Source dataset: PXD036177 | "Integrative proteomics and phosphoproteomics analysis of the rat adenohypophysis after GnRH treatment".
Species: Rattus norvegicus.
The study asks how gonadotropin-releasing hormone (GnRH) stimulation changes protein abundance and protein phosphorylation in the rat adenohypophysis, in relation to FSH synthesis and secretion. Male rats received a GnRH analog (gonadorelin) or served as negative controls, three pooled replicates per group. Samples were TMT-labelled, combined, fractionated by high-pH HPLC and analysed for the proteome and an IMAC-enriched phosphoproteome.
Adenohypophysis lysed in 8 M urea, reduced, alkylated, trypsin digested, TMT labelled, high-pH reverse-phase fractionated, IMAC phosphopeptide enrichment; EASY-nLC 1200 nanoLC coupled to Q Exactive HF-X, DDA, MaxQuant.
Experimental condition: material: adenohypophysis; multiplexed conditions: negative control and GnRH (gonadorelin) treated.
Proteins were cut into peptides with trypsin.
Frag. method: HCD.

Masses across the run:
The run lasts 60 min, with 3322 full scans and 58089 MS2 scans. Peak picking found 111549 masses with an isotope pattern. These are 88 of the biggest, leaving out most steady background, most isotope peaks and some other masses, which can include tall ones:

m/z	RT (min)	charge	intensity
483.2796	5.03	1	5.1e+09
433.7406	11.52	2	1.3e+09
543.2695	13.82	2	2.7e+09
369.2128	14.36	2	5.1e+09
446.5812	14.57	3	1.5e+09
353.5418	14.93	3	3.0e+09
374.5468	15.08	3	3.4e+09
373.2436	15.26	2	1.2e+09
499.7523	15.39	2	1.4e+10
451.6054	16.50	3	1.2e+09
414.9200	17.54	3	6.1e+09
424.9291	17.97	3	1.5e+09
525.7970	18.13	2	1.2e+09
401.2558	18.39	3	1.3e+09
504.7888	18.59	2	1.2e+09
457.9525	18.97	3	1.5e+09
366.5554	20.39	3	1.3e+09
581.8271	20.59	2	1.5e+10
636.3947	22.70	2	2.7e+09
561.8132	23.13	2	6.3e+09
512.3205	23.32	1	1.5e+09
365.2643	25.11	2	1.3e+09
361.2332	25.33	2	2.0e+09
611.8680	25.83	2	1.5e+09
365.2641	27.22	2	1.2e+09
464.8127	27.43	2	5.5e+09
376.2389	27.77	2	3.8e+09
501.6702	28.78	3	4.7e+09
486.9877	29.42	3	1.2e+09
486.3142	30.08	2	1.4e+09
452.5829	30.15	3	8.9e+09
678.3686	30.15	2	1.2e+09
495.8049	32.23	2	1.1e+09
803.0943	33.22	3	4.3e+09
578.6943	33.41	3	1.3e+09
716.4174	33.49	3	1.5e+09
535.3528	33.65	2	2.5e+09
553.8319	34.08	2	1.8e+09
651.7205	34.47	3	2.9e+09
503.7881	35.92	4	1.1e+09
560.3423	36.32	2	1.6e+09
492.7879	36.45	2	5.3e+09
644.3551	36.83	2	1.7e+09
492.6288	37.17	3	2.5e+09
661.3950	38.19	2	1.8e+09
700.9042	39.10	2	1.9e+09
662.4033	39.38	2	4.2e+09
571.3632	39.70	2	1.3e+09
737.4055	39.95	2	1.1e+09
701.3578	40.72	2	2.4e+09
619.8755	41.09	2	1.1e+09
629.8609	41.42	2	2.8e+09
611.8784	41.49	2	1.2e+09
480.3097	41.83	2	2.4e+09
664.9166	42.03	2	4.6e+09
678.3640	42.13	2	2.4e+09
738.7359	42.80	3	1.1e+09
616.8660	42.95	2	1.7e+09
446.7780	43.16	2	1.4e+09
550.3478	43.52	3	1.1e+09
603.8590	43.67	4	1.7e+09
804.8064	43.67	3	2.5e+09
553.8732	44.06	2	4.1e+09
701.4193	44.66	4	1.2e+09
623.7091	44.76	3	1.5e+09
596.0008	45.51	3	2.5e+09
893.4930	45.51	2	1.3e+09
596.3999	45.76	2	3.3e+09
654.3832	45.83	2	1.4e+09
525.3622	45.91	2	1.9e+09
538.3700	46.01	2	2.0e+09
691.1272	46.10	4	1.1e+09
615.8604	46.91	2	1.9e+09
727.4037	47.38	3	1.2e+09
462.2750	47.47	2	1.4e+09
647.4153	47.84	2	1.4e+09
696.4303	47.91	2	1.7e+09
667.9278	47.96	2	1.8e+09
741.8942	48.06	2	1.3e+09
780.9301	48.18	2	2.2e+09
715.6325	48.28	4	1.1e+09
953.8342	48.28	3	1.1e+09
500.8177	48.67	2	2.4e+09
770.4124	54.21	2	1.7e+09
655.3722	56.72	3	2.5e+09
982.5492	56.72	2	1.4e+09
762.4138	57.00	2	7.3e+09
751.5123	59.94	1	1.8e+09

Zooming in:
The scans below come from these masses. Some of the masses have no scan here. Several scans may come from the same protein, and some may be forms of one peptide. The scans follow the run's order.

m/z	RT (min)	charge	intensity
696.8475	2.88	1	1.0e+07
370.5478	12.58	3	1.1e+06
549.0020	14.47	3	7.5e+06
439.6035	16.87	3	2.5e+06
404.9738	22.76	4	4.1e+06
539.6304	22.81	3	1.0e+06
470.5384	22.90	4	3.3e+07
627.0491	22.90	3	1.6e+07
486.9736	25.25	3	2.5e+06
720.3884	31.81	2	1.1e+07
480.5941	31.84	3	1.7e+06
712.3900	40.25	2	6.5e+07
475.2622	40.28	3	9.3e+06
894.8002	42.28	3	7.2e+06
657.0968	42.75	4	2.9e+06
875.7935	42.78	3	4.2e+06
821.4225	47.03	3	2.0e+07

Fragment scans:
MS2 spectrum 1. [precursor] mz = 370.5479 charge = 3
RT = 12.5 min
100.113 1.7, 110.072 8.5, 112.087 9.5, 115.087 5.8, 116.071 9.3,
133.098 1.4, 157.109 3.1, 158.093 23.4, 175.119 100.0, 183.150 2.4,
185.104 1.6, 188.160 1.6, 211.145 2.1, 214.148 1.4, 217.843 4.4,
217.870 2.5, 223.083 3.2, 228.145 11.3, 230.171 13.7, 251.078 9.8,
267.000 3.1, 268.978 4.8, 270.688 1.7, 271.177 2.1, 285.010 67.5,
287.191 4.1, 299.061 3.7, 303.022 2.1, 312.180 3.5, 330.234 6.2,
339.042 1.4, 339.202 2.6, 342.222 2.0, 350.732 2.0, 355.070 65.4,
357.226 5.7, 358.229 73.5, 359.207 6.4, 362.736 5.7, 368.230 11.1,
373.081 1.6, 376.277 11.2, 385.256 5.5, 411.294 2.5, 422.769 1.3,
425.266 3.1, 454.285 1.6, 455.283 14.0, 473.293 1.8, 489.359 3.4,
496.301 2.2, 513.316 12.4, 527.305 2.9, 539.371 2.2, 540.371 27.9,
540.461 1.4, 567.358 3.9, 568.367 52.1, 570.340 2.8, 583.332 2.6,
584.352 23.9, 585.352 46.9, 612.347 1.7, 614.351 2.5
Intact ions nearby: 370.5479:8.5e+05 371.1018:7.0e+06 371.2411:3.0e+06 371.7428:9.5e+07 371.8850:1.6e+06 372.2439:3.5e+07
Possible sequences:
#1 [TMT6plex]-EPASALHR | 0.98
Source protein: Sesquipedalian (Plekha3, A0A8I5ZL55)
Fragment ions:
- y1, 175.119
- y2, 312.180
- y3, 425.266
- y4, 496.301
- y5, 583.332
- b3, 527.305
- y1-H2O, 157.109
- y1-NH3, 158.093
- imm(H), 110.072
- imm(R-NH3), 112.087
- whole tag, 230.171

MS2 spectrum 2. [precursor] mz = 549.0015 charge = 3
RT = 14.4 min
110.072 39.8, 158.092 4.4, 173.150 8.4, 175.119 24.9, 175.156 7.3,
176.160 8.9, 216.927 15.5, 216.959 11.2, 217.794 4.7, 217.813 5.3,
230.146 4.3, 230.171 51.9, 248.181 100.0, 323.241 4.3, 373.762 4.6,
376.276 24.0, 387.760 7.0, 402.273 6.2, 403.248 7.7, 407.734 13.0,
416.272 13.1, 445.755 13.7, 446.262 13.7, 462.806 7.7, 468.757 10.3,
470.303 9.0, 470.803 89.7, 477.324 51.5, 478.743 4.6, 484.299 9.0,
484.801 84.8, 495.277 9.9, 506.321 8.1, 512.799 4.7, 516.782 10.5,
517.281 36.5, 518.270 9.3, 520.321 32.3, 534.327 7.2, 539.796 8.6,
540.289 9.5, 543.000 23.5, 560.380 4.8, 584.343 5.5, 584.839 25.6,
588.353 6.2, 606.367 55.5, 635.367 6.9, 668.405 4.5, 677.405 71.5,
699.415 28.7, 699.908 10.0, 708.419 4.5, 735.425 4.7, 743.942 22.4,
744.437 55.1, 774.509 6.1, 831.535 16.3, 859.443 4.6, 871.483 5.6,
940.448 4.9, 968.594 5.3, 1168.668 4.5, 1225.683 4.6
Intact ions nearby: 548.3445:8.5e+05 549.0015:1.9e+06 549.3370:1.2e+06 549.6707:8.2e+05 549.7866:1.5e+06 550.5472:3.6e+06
Possible sequences: not identified

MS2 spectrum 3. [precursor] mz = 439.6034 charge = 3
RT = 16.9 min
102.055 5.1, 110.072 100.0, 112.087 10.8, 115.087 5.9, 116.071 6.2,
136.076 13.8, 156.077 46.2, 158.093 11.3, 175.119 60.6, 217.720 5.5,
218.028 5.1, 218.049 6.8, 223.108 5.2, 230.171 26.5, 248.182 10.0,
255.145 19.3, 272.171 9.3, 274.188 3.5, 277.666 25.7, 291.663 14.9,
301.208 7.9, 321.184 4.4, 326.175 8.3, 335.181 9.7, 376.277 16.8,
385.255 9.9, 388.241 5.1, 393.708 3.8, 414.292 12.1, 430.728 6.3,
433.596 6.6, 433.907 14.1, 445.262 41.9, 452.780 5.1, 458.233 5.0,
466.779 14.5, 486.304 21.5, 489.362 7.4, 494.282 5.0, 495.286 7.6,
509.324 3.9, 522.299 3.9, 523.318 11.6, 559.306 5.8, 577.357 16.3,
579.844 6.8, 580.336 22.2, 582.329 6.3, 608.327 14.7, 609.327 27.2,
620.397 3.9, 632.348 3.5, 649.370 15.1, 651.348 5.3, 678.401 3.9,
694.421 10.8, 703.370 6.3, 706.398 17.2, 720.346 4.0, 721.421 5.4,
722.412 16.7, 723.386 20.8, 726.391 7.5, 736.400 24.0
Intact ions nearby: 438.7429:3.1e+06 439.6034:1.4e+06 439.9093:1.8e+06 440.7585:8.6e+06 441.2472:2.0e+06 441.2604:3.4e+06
Possible sequences:
#1 [TMT6plex]-K[TMT6plex]ESELPR | 0.90
Source protein: Polymerase delta-interacting protein 3 (Poldip3, A6HT84)
Fragment ions:
- y1, 175.119
- y2, 272.171
- y3, 385.255
- b4++, 466.779
- b5++, 523.318
- y1-NH3, 158.093
- y2-NH3, 255.145
- parent-H2O+++, 433.596
- imm(E), 102.055
- imm(R-NH3), 112.087
- whole tag, 230.171
Likely co-fragmented peptide: [TMT6plex]-ASGHSYTLPR, 3+, precursor 439.91. Ions: b2 388.241, b3 445.262, y4 486.304, y5 649.370, y6 736.400

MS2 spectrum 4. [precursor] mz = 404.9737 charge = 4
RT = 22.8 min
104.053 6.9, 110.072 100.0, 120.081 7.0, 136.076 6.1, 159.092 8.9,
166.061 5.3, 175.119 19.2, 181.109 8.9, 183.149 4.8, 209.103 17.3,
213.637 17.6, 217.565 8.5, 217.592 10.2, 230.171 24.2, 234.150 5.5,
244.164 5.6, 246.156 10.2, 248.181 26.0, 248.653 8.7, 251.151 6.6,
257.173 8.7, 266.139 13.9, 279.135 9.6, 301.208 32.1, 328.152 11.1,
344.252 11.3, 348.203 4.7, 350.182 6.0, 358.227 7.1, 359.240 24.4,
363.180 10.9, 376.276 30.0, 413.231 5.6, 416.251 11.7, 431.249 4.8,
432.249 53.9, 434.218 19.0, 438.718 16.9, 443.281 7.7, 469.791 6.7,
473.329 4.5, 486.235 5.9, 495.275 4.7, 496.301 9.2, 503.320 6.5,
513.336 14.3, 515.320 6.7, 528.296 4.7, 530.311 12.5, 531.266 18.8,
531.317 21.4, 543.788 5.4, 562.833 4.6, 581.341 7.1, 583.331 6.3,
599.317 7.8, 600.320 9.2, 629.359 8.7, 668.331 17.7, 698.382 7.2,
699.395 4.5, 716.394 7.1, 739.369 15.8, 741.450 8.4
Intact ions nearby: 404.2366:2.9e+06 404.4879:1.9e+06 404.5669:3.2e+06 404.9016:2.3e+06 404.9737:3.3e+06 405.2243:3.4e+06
Possible sequences:
#1 [TMT6plex]-AMVPLHAHPAGMR | 0.99
Source protein: Polymerase delta-interacting protein 3 (Poldip3, A6HT84)
Fragment ions:
- y1, 175.119
- y3, 363.180
- y4, 434.218
- y5, 531.266
- y5++, 266.139
- y6, 668.331
- y7, 739.369
- y8++, 438.718
- y10++, 543.788
- b1, 301.208
- b2, 432.249
- b3, 531.317
- b5, 741.450
- b9-H2O++, 583.331
- a3, 503.320
- HA-CO internal, 181.109
- HA internal, 209.103
- LH internal, 251.151
- PLH internal, 348.203
- imm(M), 104.053
- imm(H), 110.072
- whole tag, 230.171

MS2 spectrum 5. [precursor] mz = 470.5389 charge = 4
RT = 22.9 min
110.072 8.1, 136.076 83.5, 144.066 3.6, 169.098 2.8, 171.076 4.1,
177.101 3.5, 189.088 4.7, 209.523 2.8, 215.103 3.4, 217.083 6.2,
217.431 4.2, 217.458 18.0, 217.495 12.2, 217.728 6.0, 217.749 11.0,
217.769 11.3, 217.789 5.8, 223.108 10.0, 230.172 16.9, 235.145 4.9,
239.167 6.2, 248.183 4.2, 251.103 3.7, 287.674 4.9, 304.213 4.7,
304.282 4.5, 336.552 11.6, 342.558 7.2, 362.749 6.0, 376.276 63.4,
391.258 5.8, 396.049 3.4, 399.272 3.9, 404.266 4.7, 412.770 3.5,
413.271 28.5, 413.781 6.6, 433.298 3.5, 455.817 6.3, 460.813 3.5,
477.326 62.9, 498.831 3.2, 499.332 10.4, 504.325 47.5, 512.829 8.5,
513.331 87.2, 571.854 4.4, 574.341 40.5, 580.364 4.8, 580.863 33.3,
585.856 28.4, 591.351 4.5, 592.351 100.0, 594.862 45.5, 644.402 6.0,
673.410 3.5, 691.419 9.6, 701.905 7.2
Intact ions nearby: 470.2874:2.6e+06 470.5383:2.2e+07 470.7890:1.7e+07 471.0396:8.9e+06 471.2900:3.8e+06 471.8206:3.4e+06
Possible sequences:
#1 [TMT6plex]-K[TMT6plex]HTLSYVDTK[TMT6plex] | 0.99
Source protein: Succinate dehydrogenase [ubiquinone] flavoprotein subunit, mitochondrial (Sdha, Q920L2)
Fragment ions:
- y1, 376.276
- y2, 477.326
- y2++, 239.167
- y3, 592.351
- y4, 691.419
- b2++, 362.749
- b3++, 413.271
- b5++, 513.331
- b5+++, 342.558
- b6++, 594.862
- b7++, 644.402
- b8++, 701.905
- y3-H2O, 574.341
- y3-H2O++, 287.674
- y4-H2O, 673.410
- b3-H2O++, 404.266
- b4-H2O++, 460.813
- b5-H2O++, 504.325
- b6-H2O++, 585.856
- DT-CO internal, 189.088
- VD internal, 215.103
- DT internal, 217.083
- SY-CO internal, 223.108
- SY internal, 251.103
- imm(H), 110.072
- imm(Y), 136.076
- whole tag, 230.172

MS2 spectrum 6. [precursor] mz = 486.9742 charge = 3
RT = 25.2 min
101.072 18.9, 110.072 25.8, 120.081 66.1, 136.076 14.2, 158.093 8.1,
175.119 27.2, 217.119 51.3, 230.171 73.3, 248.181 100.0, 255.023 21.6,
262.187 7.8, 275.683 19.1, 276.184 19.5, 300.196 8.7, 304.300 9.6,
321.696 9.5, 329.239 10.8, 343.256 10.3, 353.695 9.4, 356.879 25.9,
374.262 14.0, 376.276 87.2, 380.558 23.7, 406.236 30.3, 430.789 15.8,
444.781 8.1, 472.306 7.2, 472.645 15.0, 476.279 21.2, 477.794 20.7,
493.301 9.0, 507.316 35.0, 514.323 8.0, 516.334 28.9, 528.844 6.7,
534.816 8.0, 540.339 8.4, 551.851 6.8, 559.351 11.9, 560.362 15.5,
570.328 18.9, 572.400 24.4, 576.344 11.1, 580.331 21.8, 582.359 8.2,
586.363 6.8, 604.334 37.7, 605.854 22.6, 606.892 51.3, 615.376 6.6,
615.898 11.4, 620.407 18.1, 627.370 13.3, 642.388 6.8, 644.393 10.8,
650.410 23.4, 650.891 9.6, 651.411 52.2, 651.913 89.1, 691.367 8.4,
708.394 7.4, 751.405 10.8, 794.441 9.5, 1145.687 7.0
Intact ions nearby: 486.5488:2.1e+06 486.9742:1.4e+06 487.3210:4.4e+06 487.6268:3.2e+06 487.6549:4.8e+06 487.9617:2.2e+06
Possible sequences: no confident match

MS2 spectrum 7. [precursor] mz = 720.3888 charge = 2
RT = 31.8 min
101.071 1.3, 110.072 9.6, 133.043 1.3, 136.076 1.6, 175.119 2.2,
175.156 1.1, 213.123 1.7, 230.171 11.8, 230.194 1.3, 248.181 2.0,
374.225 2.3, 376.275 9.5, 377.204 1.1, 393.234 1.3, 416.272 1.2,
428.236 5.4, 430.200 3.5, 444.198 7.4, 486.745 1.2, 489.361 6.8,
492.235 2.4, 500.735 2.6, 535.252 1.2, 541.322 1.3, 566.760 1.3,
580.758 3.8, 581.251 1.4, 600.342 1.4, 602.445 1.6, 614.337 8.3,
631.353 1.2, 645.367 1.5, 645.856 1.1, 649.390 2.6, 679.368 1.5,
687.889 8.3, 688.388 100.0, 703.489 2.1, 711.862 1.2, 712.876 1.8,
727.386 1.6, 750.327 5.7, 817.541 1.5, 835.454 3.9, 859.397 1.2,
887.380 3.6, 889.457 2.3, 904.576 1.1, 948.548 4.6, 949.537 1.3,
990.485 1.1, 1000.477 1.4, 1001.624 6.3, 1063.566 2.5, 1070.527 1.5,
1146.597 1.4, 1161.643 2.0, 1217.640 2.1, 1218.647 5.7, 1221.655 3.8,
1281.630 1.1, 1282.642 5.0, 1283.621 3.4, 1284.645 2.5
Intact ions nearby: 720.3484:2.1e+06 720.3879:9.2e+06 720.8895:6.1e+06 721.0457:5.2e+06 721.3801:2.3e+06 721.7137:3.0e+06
Possible sequences:
#1 [TMT6plex]-M[Oxidation]DLGEC[Carbamidomethyl]LK[TMT6plex] | 0.90
Source protein: RNA-binding protein Luc7-like (Luc7l2, B2RYP6)
Fragment ions:
- y1, 376.275
- y2, 489.361
- y3, 649.390
- y5, 835.454
- y6, 948.548
- y7, 1063.566
- b1, 377.204
- b2, 492.235
- b2-CH4SO, 428.236
- b3-CH4SO, 541.322
- b5-CH4SO, 727.386
- parent-CH4SO++, 688.388
- imm(C(cam)), 133.043
- whole tag, 230.171

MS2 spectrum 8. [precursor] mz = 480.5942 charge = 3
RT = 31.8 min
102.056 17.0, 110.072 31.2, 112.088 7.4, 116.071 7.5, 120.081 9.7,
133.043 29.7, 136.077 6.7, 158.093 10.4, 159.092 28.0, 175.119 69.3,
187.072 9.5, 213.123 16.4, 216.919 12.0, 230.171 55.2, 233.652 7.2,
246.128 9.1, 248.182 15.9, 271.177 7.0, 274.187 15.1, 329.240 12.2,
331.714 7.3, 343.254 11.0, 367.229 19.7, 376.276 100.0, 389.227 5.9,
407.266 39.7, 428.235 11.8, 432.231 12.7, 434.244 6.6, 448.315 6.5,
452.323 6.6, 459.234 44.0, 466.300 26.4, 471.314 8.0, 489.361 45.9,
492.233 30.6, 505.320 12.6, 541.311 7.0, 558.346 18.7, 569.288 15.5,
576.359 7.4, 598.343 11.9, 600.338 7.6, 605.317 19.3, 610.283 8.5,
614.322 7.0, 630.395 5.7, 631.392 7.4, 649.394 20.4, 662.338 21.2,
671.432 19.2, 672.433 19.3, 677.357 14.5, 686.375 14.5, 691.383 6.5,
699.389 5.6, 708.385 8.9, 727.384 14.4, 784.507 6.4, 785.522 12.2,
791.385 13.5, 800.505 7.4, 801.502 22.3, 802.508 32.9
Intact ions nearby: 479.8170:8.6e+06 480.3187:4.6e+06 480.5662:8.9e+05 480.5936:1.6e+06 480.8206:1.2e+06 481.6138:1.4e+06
Same neutral mass as scan 7, in a different charge state and at about the same time. The peaks in common include scan 7's b2, y1, y2 and y3.
Possible sequences:
#1 [TMT6plex]-M[Oxidation]DLGEC[Carbamidomethyl]LK[TMT6plex] | 0.99
Source protein: RNA-binding protein Luc7-like (Luc7l2, B2RYP6)
Fragment ions:
- y1, 376.276
- y2, 489.361
- y3, 649.394
- b2, 492.233
- b3, 605.317
- b4, 662.338
- b5, 791.385
- b2-CH4SO, 428.235
- b4-CH4SO, 598.343
- b5-CH4SO, 727.384
- imm(E), 102.056
- imm(C(cam)), 133.043
- whole tag, 230.171

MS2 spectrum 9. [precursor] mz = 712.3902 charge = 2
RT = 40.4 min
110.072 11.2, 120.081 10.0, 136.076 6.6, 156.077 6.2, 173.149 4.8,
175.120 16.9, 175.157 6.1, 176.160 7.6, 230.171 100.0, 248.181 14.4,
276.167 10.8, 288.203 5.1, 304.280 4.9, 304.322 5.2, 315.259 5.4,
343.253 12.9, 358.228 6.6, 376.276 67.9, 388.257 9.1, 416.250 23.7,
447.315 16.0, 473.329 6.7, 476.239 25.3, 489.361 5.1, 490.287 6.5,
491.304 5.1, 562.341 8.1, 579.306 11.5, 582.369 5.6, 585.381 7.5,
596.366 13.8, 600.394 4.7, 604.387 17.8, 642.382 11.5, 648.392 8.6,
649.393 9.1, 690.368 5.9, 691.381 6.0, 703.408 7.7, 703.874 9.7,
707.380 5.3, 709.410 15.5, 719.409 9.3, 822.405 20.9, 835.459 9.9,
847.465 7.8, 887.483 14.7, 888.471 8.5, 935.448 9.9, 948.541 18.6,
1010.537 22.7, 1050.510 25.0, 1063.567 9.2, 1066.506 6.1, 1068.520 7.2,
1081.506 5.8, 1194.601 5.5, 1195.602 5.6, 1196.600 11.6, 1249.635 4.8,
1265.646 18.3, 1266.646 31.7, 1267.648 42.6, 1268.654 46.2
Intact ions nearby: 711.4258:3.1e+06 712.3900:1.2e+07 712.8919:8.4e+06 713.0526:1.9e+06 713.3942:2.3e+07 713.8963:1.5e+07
Against scan 8, this peptide measures about 15.99 Da lighter. Shared peaks include scan 8's y1, y2 and y3. Moved by the same mass: that scan's b2 to 476.239.
Possible sequences:
#1 [TMT6plex]-MDLGEC[Carbamidomethyl]LK[TMT6plex] | 0.99
Source protein: RNA-binding protein Luc7-like (Luc7l2, B2RYP6)
Fragment ions:
- y1, 376.276
- y2, 489.361
- y3, 649.393
- y5, 835.459
- y6, 948.541
- y7, 1063.567
- b2, 476.239
- parent-NH3++, 703.874
- whole tag, 230.171

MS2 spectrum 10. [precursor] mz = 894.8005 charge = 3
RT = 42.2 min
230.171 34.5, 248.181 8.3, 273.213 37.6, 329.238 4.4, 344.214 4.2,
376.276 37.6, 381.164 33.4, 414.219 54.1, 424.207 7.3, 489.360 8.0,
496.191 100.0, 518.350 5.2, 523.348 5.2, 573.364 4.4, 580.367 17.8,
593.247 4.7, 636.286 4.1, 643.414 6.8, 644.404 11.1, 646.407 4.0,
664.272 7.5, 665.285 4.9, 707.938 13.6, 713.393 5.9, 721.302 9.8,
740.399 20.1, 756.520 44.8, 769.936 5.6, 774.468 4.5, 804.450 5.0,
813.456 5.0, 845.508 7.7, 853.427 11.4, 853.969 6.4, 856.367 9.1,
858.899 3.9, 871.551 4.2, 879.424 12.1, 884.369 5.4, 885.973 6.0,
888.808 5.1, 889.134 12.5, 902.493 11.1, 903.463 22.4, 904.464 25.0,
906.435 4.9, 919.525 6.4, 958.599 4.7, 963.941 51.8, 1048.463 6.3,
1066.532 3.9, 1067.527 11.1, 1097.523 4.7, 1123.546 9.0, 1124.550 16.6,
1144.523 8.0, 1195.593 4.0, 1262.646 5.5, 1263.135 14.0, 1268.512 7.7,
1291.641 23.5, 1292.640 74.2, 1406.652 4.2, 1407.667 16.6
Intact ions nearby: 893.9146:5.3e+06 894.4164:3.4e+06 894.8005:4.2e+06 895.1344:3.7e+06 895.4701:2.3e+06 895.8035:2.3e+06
Possible sequences:
#1 [TMT6plex]-GGFSWDNC[Carbamidomethyl]DEGK[TMT6plex]DPAVIK[TMT6plex] | 0.90
Source protein: Ganglioside GM2 activator (Gm2a, A0A8I6A5G9)
Fragment ions:
- y1, 376.276
- y2, 489.360
- y5, 756.520
- y6, 871.551
- y8++, 643.414
- y9++, 707.938
- y12++, 902.493
- b2, 344.214
- b6, 879.424
- b9, 1268.512
- b12++, 906.435
- b13++, 963.941
- b16++, 1097.523
- parent-H2O+++, 888.808
- parent-NH3+++, 889.134
- whole tag, 230.171

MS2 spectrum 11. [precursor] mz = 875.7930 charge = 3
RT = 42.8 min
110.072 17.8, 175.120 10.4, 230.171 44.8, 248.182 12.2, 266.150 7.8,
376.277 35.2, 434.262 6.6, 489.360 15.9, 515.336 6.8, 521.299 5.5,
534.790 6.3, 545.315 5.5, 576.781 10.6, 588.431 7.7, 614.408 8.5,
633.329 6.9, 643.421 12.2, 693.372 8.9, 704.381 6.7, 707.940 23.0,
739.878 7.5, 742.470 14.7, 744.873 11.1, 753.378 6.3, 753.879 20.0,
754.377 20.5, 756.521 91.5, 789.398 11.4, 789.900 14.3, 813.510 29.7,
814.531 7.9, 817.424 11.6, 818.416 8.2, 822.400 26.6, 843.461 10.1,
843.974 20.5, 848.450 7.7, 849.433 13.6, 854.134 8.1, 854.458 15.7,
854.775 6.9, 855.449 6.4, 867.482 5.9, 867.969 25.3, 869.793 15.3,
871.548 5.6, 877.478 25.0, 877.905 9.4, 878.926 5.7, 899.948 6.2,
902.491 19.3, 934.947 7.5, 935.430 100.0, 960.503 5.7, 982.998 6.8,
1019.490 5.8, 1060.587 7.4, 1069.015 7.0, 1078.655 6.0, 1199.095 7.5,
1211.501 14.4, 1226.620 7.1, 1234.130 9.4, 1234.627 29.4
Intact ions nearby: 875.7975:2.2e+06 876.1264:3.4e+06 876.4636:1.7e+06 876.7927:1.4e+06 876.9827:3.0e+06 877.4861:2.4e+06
Against scan 10, the neutral mass is about 57.02 Da lighter. Shared peaks include scan 10's y1, y2, y5, y6, y8++, y9++ and y12++. Shifted by that mass, divided by the ion's charge: scan 10's b6 to 822.400 (b5 here), b9 to 1211.501 (b8 here), b13++ to 935.430 (b12++ here), b16++ to 1069.015 (b15++ here).
Possible sequences:
#1 [TMT6plex]-GFSWDNC[Carbamidomethyl]DEGK[TMT6plex]DPAVIK[TMT6plex] | 0.99
Source protein: Ganglioside GM2 activator (Gm2a, A0A8I6A5G9)
Fragment ions:
- y1, 376.277
- y2, 489.360
- y3, 588.431
- y5, 756.521
- y6, 871.548
- y8++, 643.421
- y9++, 707.940
- y12++, 902.491
- b2, 434.262
- b3, 521.299
- b5, 822.400
- b8, 1211.501
- b12++, 935.430
- b14++, 1019.490
- b15++, 1069.015
- parent-H2O+++, 869.793
- whole tag, 230.171

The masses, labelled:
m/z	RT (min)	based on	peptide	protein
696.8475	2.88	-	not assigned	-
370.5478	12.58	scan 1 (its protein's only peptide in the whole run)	[TMT6plex]-EPASALHR	Plekha3 (rests on one peptide)
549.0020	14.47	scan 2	not assigned	-
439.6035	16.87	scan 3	[TMT6plex]-K[TMT6plex]ESELPR	Poldip3
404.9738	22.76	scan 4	[TMT6plex]-AMVPLHAHPAGMR	Poldip3
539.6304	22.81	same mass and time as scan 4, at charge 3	[TMT6plex]-AMVPLHAHPAGMR	Poldip3
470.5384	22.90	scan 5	[TMT6plex]-K[TMT6plex]HTLSYVDTK[TMT6plex]	Sdha
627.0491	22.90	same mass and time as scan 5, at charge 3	[TMT6plex]-K[TMT6plex]HTLSYVDTK[TMT6plex]	Sdha
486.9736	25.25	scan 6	not assigned	-
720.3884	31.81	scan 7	[TMT6plex]-M[Oxidation]DLGEC[Carbamidomethyl]LK[TMT6plex]	Luc7l2
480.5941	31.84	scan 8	[TMT6plex]-M[Oxidation]DLGEC[Carbamidomethyl]LK[TMT6plex]	Luc7l2
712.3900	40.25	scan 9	[TMT6plex]-MDLGEC[Carbamidomethyl]LK[TMT6plex]	Luc7l2
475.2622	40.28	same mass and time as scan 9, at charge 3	[TMT6plex]-MDLGEC[Carbamidomethyl]LK[TMT6plex]	Luc7l2
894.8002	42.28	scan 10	[TMT6plex]-GGFSWDNC[Carbamidomethyl]DEGK[TMT6plex]DPAVIK[TMT6plex]	Gm2a
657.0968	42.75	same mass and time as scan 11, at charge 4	[TMT6plex]-GFSWDNC[Carbamidomethyl]DEGK[TMT6plex]DPAVIK[TMT6plex]	Gm2a
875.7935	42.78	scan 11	[TMT6plex]-GFSWDNC[Carbamidomethyl]DEGK[TMT6plex]DPAVIK[TMT6plex]	Gm2a
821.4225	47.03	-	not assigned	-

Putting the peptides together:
- Scans 3 and 4: 2 peptides of Polymerase delta-interacting protein 3 (Poldip3, A6HT84). These scans cover residues 156-168 and 373-379 of its 420 residues.
- Scans 10 and 11: 2 peptides of Ganglioside GM2 activator (Gm2a, A0A8I6A5G9). These scans cover residues 58-75 of its 219 residues.